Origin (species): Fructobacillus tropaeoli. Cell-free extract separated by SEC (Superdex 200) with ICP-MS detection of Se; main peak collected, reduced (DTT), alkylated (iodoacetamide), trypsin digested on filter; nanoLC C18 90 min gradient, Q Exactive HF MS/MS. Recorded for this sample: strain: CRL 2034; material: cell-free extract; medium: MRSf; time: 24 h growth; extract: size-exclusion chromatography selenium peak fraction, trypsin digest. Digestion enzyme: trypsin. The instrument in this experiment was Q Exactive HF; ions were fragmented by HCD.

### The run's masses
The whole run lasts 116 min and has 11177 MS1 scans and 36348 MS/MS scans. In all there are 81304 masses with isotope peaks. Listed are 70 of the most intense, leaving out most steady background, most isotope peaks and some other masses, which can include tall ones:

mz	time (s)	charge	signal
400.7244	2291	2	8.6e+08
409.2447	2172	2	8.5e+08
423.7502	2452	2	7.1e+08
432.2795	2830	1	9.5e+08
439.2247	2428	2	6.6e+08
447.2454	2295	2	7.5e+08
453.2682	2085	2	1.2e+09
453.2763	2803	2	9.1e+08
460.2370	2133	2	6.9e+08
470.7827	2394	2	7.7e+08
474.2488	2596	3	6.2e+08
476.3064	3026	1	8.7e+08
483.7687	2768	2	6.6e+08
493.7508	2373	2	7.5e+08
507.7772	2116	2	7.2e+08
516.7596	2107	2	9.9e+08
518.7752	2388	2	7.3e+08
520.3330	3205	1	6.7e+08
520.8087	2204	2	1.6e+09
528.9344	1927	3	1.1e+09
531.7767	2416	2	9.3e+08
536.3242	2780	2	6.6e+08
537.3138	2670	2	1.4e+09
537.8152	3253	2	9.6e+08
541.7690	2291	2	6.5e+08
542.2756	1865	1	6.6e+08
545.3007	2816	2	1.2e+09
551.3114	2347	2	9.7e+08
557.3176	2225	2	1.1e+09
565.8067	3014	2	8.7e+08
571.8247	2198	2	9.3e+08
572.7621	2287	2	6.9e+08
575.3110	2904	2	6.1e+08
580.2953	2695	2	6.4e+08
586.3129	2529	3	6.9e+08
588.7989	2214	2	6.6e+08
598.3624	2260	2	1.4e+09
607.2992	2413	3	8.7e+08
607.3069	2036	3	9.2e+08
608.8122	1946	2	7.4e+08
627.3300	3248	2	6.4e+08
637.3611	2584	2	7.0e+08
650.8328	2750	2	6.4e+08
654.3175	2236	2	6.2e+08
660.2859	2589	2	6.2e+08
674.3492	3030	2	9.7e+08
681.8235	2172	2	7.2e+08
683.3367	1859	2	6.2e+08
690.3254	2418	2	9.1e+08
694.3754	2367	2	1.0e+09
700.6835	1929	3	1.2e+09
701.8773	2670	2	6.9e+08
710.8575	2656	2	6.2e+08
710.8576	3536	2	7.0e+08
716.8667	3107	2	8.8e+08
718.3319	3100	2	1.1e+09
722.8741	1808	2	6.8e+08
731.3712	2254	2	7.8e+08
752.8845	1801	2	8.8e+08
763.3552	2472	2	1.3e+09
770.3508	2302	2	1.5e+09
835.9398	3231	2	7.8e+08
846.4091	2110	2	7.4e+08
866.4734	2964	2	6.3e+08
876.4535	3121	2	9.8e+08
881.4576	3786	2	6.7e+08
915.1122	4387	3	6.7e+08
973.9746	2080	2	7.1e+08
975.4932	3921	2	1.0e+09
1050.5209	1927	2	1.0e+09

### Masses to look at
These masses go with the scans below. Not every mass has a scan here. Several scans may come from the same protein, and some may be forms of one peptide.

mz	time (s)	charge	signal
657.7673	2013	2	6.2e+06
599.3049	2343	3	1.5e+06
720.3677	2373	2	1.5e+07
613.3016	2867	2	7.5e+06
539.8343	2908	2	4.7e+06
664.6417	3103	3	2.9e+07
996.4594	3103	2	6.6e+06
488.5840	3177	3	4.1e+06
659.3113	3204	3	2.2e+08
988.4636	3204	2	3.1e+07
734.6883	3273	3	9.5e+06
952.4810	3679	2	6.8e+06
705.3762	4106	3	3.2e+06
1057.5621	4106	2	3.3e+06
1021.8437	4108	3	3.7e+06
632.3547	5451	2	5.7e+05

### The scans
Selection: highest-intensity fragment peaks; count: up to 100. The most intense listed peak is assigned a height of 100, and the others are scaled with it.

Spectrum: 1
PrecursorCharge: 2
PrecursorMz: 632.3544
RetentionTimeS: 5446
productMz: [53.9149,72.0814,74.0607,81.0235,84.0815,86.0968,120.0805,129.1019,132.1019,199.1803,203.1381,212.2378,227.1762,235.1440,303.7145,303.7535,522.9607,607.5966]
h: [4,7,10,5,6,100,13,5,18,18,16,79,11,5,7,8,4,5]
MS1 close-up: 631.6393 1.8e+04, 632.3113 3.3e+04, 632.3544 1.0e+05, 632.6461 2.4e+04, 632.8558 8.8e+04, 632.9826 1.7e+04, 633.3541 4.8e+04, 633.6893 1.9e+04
Peaks accounted for: T immonium 74.0607, L/I immonium 86.0968, F immonium 120.0805, y1 132.1019, a2 199.1803, y2 203.1381, b2 227.1762
Plausible peptides:
1. LLMDIFNTLAL: 70%

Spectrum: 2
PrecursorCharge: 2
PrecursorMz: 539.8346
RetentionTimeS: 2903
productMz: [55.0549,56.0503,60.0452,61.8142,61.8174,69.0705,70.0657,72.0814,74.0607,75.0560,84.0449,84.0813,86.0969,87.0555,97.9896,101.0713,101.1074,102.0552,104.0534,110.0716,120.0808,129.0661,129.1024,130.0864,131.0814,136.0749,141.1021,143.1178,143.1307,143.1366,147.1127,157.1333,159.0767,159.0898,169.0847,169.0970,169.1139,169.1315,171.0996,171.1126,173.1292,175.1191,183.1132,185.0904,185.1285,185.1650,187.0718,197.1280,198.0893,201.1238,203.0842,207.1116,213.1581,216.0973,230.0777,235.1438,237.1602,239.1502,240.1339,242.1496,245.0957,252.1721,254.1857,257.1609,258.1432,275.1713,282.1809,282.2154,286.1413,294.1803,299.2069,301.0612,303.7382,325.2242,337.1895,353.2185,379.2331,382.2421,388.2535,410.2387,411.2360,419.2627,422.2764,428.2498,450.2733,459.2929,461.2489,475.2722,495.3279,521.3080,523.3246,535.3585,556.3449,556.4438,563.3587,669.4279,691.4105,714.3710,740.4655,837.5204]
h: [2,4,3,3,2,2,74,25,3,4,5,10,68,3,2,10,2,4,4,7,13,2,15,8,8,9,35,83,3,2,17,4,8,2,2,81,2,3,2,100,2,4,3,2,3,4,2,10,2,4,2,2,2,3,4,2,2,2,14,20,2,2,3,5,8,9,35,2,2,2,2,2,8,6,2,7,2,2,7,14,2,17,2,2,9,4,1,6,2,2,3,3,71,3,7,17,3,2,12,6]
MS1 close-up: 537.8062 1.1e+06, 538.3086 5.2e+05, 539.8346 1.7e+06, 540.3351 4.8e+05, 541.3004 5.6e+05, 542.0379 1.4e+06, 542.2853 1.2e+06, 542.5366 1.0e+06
Peaks accounted for: P immonium 70.0657, Q-NH3 immonium 84.0449, K-NH3 immonium 84.0813, L/I immonium 86.0969, Q immonium 101.0713, K immonium 101.1074, y1-H2O 129.1024, y1-NH3 130.0864, int. AP-CO 141.1021, a2 143.1178, y1 147.1127, int. IA-CO 157.1333, int. AP 169.0970, b2 171.1126, int. IA 185.1285, int. APA 240.1339, b3 242.1496, y2-H2O 257.1609, y2-NH3 258.1432, y2 275.1713, int. IAP 282.1809, int. IAPA 353.2185, int. PALP 379.2331, a5 382.2421, y3 388.2535, b5 410.2387, y8 2+ 419.2627, int. PALPA 450.2733, y4 459.2929, a6 495.3279, b6 523.3246, y5 556.3449, int. PALPAL 563.3587, y6 669.4279, b8 691.4105, y7 740.4655, y8 837.5204
Plausible peptides:
1. GIAPALPALQK: 99%

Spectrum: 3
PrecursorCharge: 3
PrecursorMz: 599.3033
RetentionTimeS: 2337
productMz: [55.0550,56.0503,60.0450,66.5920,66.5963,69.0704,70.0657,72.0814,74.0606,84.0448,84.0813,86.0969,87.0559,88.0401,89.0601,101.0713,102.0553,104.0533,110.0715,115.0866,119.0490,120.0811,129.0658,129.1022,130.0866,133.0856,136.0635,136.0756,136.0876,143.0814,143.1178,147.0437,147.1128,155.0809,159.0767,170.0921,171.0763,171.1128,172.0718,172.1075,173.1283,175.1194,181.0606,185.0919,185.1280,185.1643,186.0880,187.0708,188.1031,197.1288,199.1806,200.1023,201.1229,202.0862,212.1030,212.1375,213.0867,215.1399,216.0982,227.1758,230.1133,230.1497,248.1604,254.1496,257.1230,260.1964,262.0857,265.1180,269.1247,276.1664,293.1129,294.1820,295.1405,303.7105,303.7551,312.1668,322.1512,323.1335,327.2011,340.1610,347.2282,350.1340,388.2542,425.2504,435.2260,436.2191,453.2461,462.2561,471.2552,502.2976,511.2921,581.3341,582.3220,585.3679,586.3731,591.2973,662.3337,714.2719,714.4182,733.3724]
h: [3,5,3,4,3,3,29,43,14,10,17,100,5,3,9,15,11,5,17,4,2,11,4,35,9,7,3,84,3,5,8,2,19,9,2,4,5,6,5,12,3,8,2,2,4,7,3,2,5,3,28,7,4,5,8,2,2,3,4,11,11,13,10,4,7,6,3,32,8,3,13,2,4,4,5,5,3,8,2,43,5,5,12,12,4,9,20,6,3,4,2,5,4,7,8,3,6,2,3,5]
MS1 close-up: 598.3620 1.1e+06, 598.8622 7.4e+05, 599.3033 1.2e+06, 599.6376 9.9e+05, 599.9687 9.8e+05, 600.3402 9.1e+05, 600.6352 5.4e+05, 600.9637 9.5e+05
Peaks accounted for: V immonium 72.0814, y1 2+ 74.0606, E-H2O immonium 84.0448, K-NH3 immonium 84.0813, L/I immonium 86.0969, D immonium 88.0401, E immonium 102.0553, y1-H2O 129.1022, y1-NH3 130.0866, Y immonium 136.0756, y1 147.1128, y2-H2O 230.1497, y2 248.1604, a2 265.1180, b2 293.1129, y3 347.2282, b3 350.1340, y4 462.2561, y5 591.2973, y6 662.3337, y7 733.3724
Plausible peptides:
1. YEGITKEEIAAEDVTK: 99%

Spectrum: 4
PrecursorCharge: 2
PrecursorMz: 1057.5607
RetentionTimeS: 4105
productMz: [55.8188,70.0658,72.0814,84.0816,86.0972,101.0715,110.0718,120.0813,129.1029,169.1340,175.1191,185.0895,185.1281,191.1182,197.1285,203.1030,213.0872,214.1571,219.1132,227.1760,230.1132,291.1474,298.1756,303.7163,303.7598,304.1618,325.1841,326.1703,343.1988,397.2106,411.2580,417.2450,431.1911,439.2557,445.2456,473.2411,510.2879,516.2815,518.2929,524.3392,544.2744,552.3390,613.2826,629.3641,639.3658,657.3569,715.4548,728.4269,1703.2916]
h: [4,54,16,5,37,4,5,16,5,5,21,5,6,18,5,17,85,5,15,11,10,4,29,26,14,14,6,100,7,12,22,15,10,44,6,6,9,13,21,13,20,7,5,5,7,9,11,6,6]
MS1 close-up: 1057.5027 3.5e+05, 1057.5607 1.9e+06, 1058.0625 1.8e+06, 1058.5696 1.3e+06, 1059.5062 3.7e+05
Peaks accounted for: P immonium 70.0658, V immonium 72.0814, L/I immonium 86.0972, F immonium 120.0813, y1 175.1191, a2 191.1182, b2 219.1132, y2 304.1618, int. NPI 325.1841, int. PDI 326.1703, y3 417.2450, b4 431.1911, int. PDII 439.2557, int. FPDI 473.2411, a5 516.2815, y4 518.2929, b5 544.2744, int. PDIIL 552.3390, a6 629.3641, int. PDIILS 639.3658, b6 657.3569, y6 728.4269
Plausible peptides:
1. AFPDIILSVDSNNPITIER: 99%

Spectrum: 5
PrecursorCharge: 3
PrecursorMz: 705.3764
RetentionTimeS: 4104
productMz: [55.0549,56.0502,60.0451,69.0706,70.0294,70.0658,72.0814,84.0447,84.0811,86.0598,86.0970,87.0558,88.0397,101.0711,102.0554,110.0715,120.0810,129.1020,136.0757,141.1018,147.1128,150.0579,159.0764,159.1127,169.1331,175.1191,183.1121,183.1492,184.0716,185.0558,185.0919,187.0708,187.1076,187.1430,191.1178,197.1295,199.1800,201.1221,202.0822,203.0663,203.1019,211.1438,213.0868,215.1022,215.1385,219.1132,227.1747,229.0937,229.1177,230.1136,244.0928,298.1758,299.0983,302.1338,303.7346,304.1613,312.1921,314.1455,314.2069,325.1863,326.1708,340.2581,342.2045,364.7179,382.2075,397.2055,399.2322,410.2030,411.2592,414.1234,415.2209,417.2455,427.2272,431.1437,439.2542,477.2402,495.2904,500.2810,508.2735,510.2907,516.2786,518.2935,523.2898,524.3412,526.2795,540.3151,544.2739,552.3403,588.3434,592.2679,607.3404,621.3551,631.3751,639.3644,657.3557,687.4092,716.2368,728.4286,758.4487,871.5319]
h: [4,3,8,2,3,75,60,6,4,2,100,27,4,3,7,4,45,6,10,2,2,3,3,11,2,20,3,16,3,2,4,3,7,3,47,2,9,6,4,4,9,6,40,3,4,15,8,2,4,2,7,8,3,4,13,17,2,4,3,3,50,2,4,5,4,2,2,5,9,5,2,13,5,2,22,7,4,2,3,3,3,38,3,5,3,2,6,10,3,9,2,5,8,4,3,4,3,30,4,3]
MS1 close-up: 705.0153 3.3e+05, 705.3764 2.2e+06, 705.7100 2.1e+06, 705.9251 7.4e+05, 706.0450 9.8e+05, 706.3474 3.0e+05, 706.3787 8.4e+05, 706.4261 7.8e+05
Same neutral mass as scan 4, at another charge and at about the same time. Recurring here: that scan's b2, b5, b6, y1, y2, y3, y4 and y6.
Peaks accounted for: S immonium 60.0451, P immonium 70.0658, V immonium 72.0814, E-H2O immonium 84.0447, L/I immonium 86.0970, N immonium 87.0558, D immonium 88.0397, E immonium 102.0554, F immonium 120.0810, int. SV-CO 159.1127, y1 175.1191, int. LS-H2O 183.1121, int. PI-CO 183.1492, int. SN-H2O 184.0716, int. DS-H2O 185.0558, int. PD-CO 185.0919, int. SV 187.1076, int. IT-CO 187.1430, a2 191.1178, int. IT-H2O 197.1295, int. II-CO 199.1800, int. LS 201.1221, int. SN 202.0822, int. DS 203.0663, int. PI 211.1438, int. PD 213.0868, int. VD 215.1022, int. IT 215.1385, b2 219.1132, int. II 227.1747, int. NN 229.0937, int. DI 229.1177, int. SVD 302.1338, y2 304.1613, int. PIT 312.1921, int. ILS 314.2069, int. NPI 325.1863, int. PDI 326.1708, int. IIL 340.2581, int. DII 342.2045, y6 2+ 364.7179, y3-H2O 399.2322, int. LSVD 415.2209, y3 417.2455, int. PDII 439.2542, y4-H2O 500.2810, a5 516.2786, y4 518.2935, b5 544.2739, int. PDIIL 552.3403, y5 631.3751, b6 657.3557, y6 728.4286
Plausible peptides:
1. AFPDIILSVDSNNPITIER: 99%

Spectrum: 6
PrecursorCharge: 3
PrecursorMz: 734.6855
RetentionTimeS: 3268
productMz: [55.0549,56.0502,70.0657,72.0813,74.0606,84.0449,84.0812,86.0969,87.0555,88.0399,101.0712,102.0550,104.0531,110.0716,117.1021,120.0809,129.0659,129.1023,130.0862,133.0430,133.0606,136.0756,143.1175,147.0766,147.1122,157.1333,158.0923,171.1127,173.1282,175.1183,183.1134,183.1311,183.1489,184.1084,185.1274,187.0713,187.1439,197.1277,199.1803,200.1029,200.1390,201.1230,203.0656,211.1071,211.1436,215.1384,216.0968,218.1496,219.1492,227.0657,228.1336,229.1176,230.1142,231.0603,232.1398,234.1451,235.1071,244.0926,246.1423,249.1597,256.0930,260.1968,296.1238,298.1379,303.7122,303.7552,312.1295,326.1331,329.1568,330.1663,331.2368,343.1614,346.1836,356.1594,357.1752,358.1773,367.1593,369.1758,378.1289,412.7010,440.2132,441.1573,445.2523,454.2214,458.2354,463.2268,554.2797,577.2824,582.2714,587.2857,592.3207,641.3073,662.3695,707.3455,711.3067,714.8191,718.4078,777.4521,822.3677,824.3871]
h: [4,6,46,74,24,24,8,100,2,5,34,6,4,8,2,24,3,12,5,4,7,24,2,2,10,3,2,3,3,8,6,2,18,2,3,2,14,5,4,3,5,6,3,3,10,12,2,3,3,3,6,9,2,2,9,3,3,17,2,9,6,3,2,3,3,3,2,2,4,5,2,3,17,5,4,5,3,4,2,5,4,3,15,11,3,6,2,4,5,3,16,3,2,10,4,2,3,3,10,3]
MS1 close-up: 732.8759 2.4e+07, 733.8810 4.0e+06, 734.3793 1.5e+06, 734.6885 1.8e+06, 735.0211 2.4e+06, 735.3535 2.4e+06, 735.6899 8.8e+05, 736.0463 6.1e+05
Peaks accounted for: P immonium 70.0657, V immonium 72.0813, T immonium 74.0606, E-H2O immonium 84.0449, L/I immonium 86.0969, N immonium 87.0555, D immonium 88.0399, Q immonium 101.0712, E immonium 102.0550, M immonium 104.0531, H immonium 110.0716, F immonium 120.0809, y1-NH3 158.0923, y1 175.1183, a2 183.1489, int. LT-CO 187.1439, int. LT-H2O 197.1277, int. QV-CO 200.1390, int. LD-CO 201.1230, int. DD-CO 203.0656, b2 211.1436, int. LT 215.1384, int. DQ-CO 216.0968, int. QV 228.1336, int. LD 229.1176, int. DD 231.0603, y2 232.1398, int. DQ 244.0926, y3-NH3 329.1568, int. TLD 330.1663, int. DQV 343.1614, y3 346.1836, b6 2+ 356.1594, int. LDQ 357.1752, b3 358.1773, int. DDF 378.1289, b7 2+ 412.7010, y4 445.2523, b8-H2O 2+ 454.2214, b8 2+ 463.2268, b10 2+ 577.2824, b5 582.2714, y5 592.3207, b11 2+ 641.3073, y6 707.3455, b6 711.3067, y7 822.3677, b7 824.3871
Plausible peptides:
1. PLM(ox)SHELTLDQVDDFVNGR: 99%

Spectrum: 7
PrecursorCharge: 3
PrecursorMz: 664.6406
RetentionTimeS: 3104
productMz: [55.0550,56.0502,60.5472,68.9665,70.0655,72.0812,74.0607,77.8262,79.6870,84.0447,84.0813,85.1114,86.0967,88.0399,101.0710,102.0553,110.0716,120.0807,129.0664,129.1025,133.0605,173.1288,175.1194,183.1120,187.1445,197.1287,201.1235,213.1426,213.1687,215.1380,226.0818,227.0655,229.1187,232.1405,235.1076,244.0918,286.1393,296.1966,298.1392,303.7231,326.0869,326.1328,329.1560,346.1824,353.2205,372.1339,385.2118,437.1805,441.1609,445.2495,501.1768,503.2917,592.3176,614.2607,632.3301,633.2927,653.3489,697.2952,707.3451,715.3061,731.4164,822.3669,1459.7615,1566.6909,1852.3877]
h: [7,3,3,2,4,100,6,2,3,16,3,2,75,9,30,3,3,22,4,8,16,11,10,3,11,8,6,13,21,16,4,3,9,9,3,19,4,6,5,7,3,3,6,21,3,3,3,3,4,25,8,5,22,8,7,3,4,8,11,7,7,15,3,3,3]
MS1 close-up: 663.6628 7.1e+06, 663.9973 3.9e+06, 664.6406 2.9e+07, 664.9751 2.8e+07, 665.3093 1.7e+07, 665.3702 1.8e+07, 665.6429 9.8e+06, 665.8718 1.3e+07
Relative to scan 6, the neutral mass is about 210.13 Da lighter. Recurring here: scan 6's y1, y2, y3, y4, y5, y6 and y7. Moved by the same mass: that scan's b5 to 372.1339 (b3 here), b6 to 501.1768 (b4 here), b7 to 614.2607 (b5 here).
Peaks accounted for: V immonium 72.0812, T immonium 74.0607, E-H2O immonium 84.0447, L/I immonium 86.0967, D immonium 88.0399, Q immonium 101.0710, E immonium 102.0553, H immonium 110.0716, F immonium 120.0807, y1 175.1194, int. LT-CO 187.1445, int. LT-H2O 197.1287, int. LD-CO 201.1235, int. LT 215.1380, int. LD 229.1187, y2 232.1405, int. DQ 244.0918, y3-NH3 329.1560, y3 346.1824, b3 372.1339, y4 445.2495, b4 501.1768, y5 592.3176, b5 614.2607, b6-H2O 697.2952, y6 707.3451, b6 715.3061, y7 822.3669
Plausible peptides:
1. M(ox)SHELTLDQVDDFVNGR: 98%

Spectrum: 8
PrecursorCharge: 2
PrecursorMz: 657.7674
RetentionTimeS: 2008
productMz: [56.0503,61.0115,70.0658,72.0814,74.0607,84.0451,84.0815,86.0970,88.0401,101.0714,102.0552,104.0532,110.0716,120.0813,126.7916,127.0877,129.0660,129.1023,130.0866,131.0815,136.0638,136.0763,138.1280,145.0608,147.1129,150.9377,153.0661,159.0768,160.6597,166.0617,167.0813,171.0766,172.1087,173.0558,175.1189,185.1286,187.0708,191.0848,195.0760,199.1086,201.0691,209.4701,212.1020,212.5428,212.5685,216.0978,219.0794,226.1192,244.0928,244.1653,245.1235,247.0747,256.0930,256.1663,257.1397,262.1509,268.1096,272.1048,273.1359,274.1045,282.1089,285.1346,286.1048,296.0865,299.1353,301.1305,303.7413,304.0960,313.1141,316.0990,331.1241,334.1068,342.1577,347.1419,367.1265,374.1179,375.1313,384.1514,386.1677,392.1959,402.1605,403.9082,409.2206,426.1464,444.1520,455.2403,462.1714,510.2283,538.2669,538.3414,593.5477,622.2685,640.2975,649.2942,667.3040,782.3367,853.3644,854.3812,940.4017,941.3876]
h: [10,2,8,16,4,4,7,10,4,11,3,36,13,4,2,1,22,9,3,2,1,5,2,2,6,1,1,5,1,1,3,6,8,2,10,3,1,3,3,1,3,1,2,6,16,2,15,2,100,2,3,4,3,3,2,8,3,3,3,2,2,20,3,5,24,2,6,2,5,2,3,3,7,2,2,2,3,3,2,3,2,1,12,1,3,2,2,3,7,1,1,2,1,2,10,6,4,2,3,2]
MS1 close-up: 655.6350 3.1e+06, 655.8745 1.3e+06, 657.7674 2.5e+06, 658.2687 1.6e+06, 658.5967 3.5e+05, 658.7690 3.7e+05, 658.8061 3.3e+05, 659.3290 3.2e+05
Peaks accounted for: E-H2O immonium 84.0451, D immonium 88.0401, a2 101.0714, E immonium 102.0552, M immonium 104.0532, F immonium 120.0813, b2 129.0660, int. SA-CO 131.0815, int. GD-CO 145.0608, int. SA 159.0768, int. GD 173.0558, y1 175.1189, int. AD 187.0708, int. MS-CO 191.0848, int. MS-H2O 201.0691, a3 216.0978, int. MS 219.0794, b3 244.0928, y2-NH3 245.1235, int. DM 247.0747, int. SAD-H2O 256.0930, y2 262.1509, int. SAD 274.1045, int. GDM 304.0960, int. DMS-H2O 316.0990, int. DMS 334.1068, int. DEE 374.1179, b4 375.1313, y3-NH3 392.1959, y3 409.2206, b5-H2O 444.1520, b5 462.1714, y4 538.2669, y5-H2O 649.2942, y5 667.3040, y6 782.3367, y7 853.3644, y8 940.4017
Plausible peptides:
1. AGDMSADEEFSR: 99%

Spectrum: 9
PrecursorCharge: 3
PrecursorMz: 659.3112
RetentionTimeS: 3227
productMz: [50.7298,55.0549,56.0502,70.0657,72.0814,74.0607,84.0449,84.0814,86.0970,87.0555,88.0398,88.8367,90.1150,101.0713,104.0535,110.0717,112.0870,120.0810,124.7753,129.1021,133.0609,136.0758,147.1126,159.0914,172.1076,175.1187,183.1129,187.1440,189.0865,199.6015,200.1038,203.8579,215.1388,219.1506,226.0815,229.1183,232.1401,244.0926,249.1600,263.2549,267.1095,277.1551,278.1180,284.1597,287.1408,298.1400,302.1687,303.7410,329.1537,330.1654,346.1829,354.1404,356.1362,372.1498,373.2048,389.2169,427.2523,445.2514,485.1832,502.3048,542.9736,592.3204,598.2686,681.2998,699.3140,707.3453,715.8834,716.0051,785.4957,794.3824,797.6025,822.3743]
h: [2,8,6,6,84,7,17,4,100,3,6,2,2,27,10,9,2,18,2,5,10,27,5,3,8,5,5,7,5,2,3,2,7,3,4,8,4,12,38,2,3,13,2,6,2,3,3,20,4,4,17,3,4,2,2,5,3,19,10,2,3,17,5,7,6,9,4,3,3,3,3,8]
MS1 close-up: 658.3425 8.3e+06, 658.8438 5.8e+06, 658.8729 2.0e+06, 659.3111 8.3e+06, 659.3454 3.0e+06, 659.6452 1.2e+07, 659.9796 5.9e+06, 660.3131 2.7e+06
Relative to scan 7, the neutral mass is about 15.99 Da lighter. The peaks in common include that scan's y1, y2, y3, y4, y5, y6 and y7. Moved by the same mass: scan 7's b3 to 356.1362, b4 to 485.1832, b5 to 598.2686, b6 to 699.3140.
Peaks accounted for: V immonium 72.0814, T immonium 74.0607, E-H2O immonium 84.0449, L/I immonium 86.0970, N immonium 87.0555, D immonium 88.0398, Q immonium 101.0713, M immonium 104.0535, H immonium 110.0717, R-NH3 immonium 112.0870, F immonium 120.0810, y1 175.1187, int. LT-CO 187.1440, int. LT 215.1388, int. LD 229.1183, y2 232.1401, int. DQ 244.0926, int. HE 267.1095, y3-NH3 329.1537, int. TLD 330.1654, y3 346.1829, int. SHE 354.1404, b3 356.1362, y4 445.2514, b4 485.1832, y5 592.3204, b5 598.2686, b6-H2O 681.2998, b6 699.3140, y6 707.3453, b7-H2O 794.3824, y7 822.3743
Plausible peptides:
1. MSHELTLDQVDDFVNGR: 99%

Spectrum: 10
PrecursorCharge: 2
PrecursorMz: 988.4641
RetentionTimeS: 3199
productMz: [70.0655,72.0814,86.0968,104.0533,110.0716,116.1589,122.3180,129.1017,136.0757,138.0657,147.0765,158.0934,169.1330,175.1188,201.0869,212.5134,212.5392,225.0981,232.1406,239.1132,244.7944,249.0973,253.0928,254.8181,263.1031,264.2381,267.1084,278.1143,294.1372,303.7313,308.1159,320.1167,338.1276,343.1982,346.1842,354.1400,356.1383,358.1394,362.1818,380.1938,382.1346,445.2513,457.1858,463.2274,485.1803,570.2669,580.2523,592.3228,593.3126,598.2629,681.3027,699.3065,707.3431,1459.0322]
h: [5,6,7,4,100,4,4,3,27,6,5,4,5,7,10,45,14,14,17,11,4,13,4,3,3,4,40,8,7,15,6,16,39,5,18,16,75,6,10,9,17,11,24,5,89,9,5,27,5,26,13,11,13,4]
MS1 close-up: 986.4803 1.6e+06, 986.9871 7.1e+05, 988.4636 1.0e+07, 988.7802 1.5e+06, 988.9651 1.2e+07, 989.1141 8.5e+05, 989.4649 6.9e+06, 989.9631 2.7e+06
The same neutral mass as scan 9, in a different charge state and at about the same time. Shared peaks include scan 9's b5, b6, y1, y2, y3, y4, y5 and y6.
Peaks accounted for: V immonium 72.0814, L/I immonium 86.0968, M immonium 104.0533, H immonium 110.0716, y1-NH3 158.0934, y1 175.1188, int. SH 225.0981, y2 232.1406, int. HE-CO 239.1132, int. HE-H2O 249.0973, int. DF 263.1031, int. HE 267.1084, b3-H2O 338.1276, y3 346.1842, int. SHE 354.1400, b3 356.1383, int. HEL-H2O 362.1818, int. HEL 380.1938, y4 445.2513, a4 457.1858, b4 485.1803, a5 570.2669, b5-H2O 580.2523, y5 592.3228, b5 598.2629, b6-H2O 681.3027, b6 699.3065, y6 707.3431
Plausible peptides:
1. MSHELTLDQVDDFVNGR: 99%

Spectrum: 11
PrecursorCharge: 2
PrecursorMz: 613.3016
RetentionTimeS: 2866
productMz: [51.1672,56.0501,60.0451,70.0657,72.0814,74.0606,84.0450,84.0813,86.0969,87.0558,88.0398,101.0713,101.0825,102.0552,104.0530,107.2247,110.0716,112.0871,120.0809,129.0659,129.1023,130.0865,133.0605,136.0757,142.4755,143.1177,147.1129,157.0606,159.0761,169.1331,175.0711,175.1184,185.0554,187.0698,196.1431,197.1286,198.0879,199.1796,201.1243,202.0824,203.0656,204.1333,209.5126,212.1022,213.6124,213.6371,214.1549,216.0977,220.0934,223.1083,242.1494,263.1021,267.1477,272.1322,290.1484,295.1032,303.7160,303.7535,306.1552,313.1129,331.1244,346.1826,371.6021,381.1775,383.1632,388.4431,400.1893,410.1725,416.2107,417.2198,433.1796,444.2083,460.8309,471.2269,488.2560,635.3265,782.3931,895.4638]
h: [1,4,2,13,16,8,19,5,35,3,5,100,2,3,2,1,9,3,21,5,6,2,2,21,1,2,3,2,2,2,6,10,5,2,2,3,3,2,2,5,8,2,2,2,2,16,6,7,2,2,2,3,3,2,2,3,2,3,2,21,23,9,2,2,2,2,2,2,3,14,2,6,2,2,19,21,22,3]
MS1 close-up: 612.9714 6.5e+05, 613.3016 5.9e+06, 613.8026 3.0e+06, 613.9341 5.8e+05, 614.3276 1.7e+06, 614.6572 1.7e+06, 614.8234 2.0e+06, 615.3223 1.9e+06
Peaks accounted for: S immonium 60.0451, Q-NH3 immonium 84.0450, L/I immonium 86.0969, N immonium 87.0558, a1 88.0398, Q immonium 101.0713, R-NH3 immonium 112.0871, F immonium 120.0809, int. AG 129.0659, a2 175.0711, y1 175.1184, b2-H2O 185.0554, int. SQ-H2O 198.0879, b2 203.0656, int. QI-CO 214.1549, int. SQ 216.0977, int. QI 242.1494, y2-NH3 272.1322, int. FAA 290.1484, b3-H2O 313.1129, b3 331.1244, y3 346.1826, y4-NH3 400.1893, a4 416.2107, y4 417.2198, b4 444.2083, y5-NH3 471.2269, y5 488.2560, y6 635.3265, y7 782.3931
Plausible peptides:
1. DSQIFFAAGNR: 99%

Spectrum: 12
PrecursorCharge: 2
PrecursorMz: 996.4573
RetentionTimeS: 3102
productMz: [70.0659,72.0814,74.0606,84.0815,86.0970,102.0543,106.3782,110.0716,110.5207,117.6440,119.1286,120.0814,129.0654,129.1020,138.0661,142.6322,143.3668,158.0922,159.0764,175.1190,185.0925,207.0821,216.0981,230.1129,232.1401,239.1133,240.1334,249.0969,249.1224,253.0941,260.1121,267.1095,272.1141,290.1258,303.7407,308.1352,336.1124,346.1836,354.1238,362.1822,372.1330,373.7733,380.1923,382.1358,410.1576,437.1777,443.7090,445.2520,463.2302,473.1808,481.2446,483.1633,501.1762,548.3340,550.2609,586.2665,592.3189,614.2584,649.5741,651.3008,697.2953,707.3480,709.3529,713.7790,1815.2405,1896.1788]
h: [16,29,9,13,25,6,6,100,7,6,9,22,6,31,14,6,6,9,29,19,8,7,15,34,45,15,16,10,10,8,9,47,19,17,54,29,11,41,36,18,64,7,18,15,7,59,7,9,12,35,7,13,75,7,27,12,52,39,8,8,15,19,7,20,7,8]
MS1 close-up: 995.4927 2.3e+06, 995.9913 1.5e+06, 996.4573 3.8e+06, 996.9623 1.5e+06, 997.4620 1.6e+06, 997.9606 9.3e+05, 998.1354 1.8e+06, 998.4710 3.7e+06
The same neutral mass as scan 7, at another charge and at about the same time. Shared peaks include scan 7's b4, b5, y1, y2, y3, y4, y5 and y6.
Peaks accounted for: V immonium 72.0814, T immonium 74.0606, L/I immonium 86.0970, E immonium 102.0543, H immonium 110.0716, F immonium 120.0814, y1-NH3 158.0922, y1 175.1190, a2 207.0821, y2 232.1401, int. HE-CO 239.1133, int. HE-H2O 249.0969, int. HE 267.1095, b3-CH4SO 308.1352, y3 346.1836, b3-H2O 354.1238, int. HEL-H2O 362.1822, b3 372.1330, int. HEL 380.1923, b4-CH4SO 437.1777, y4 445.2520, a4 473.1808, b4-H2O 483.1633, b4 501.1762, b5-CH4SO 550.2609, a5 586.2665, y5 592.3189, b5 614.2584, b6-H2O 697.2953, y6 707.3480
Plausible peptides:
1. M(ox)SHELTLDQVDDFVNGR: 99%

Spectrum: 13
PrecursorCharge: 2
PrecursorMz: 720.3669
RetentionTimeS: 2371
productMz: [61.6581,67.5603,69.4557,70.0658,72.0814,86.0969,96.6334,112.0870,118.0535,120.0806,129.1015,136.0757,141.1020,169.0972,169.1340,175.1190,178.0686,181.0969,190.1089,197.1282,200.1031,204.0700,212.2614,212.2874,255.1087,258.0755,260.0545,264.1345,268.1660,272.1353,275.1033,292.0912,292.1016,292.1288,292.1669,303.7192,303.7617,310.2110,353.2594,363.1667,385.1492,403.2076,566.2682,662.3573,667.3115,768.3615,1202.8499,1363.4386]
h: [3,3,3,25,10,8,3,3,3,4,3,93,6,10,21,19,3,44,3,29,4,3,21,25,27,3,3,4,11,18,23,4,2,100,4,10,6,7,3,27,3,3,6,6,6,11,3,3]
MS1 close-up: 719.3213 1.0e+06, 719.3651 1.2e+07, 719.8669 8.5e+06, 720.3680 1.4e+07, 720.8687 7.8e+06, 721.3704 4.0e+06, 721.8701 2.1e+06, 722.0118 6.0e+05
Peaks accounted for: P immonium 70.0658, V immonium 72.0814, L/I immonium 86.0969, R-NH3 immonium 112.0870, Y immonium 136.0757, int. AP-CO 141.1020, int. AP 169.0972, int. PV-CO 169.1340, y1 175.1190, int. PV 197.1282, int. QA 200.1031, a2 264.1345, int. APV 268.1660, y2-NH3 272.1353, b2-NH3 275.1033, b2 292.1288, int. PVI 310.2110, b3 363.1667, y3 403.2076, y4 566.2682, y5 667.3115, y6 768.3615
Plausible peptides:
1. YQAPVITTYNNR: 99%

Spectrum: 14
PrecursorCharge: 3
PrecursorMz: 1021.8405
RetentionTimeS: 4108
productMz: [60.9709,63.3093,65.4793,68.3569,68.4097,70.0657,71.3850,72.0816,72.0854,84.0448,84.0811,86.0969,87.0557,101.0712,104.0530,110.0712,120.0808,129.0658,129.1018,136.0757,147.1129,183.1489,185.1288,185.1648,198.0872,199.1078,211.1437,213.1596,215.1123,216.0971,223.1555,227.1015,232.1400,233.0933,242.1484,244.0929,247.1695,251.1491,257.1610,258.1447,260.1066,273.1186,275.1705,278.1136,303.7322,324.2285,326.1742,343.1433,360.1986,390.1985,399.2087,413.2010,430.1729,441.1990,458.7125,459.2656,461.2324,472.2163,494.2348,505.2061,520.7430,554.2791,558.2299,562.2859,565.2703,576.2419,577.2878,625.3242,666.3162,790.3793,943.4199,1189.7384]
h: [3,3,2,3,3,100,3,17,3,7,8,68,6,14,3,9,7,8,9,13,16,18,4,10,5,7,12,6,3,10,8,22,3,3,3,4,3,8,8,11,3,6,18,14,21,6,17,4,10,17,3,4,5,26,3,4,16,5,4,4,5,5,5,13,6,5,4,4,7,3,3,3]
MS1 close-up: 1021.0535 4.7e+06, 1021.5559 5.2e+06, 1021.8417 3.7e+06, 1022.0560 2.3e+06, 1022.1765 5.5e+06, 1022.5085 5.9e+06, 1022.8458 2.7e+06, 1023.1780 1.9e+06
Peaks accounted for: P immonium 70.0657, Q-NH3 immonium 84.0448, K-NH3 immonium 84.0811, L/I immonium 86.0969, N immonium 87.0557, Q immonium 101.0712, M immonium 104.0530, H immonium 110.0712, F immonium 120.0808, int. AG 129.0658, y1-H2O 129.1018, Y immonium 136.0757, y1 147.1129, int. PL-CO 183.1489, int. IA 185.1288, int. SQ-H2O 198.0872, int. PL 211.1437, int. SQ 216.0971, a2 223.1555, int. MT 233.0933, int. IAG 242.1484, int. DQ 244.0929, b2 251.1491, y2-H2O 257.1610, y2-NH3 258.1447, int. QM 260.1066, int. GSQ 273.1186, y2 275.1705, int. YN 278.1136, int. PLI 324.2285, y3 390.1985, y4 461.2324, b8 2+ 472.2163, b4 494.2348, b9 2+ 520.7430, y5 562.2859, b5 565.2703, b10 2+ 577.2878, b11-NH3 2+ 625.3242, b6 666.3162, y7 790.3793, b8 943.4199
Plausible peptides:
1. HIDQATYNPLIAGSQMTIAFTDLTADQK: 90%

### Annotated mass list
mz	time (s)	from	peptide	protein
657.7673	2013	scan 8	AGDMSADEEFSR	Dihydropteroate synthase (A0ABN9Z079)
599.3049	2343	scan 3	YEGITKEEIAAEDVTK	Dihydropteroate synthase (A0ABN9Z079)
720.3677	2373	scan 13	YQAPVITTYNNR	Dihydropteroate synthase (A0ABN9Z079)
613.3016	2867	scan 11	DSQIFFAAGNR	Dihydropteroate synthase (A0ABN9Z079)
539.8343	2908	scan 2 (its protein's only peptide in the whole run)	GIAPALPALQK	MFS family (AraJ) (A0ABN9YNE2) (rests on one peptide)
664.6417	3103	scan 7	M(ox)SHELTLDQVDDFVNGR	Threonine dehydrogenase or Mannitol dehydrogenase (Mdh) (A0A3F3GZ18)
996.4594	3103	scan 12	M(ox)SHELTLDQVDDFVNGR	Threonine dehydrogenase or Mannitol dehydrogenase (Mdh) (A0A3F3GZ18)
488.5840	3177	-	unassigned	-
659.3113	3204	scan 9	MSHELTLDQVDDFVNGR	Threonine dehydrogenase or Mannitol dehydrogenase (Mdh) (A0A3F3GZ18)
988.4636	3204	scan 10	MSHELTLDQVDDFVNGR	Threonine dehydrogenase or Mannitol dehydrogenase (Mdh) (A0A3F3GZ18)
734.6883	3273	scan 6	PLM(ox)SHELTLDQVDDFVNGR	Threonine dehydrogenase or Mannitol dehydrogenase (Mdh) (A0A3F3GZ18)
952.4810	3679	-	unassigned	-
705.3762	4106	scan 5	AFPDIILSVDSNNPITIER	Dihydropteroate synthase (A0ABN9Z079)
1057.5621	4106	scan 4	AFPDIILSVDSNNPITIER	Dihydropteroate synthase (A0ABN9Z079)
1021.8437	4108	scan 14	HIDQATYNPLIAGSQMTIAFTDLTADQK	Dihydropteroate synthase (A0ABN9Z079)
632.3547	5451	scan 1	LLMDIFNTLAL (uncertain)	Dihydropteroate synthase (A0ABN9Z079), if the peptide is right

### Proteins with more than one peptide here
- Scans 3, 4, 5, 8, 11, 13 and 14: 6 peptides of Dihydropteroate synthase (R53137_KAKDMLNK_01159, A0ABN9Z079). These scans cover residues 5-32, 86-96, 154-165, 176-194, 221-232 and 276-291 of its 365 residues. Scan 1 may belong here too.
- Scans 6, 7, 9, 10 and 12: 2 peptides of Threonine dehydrogenase or Mannitol dehydrogenase (Mdh) (FTRO_0013510, A0A3F3GZ18). These scans cover residues 304-322 of its 338 residues.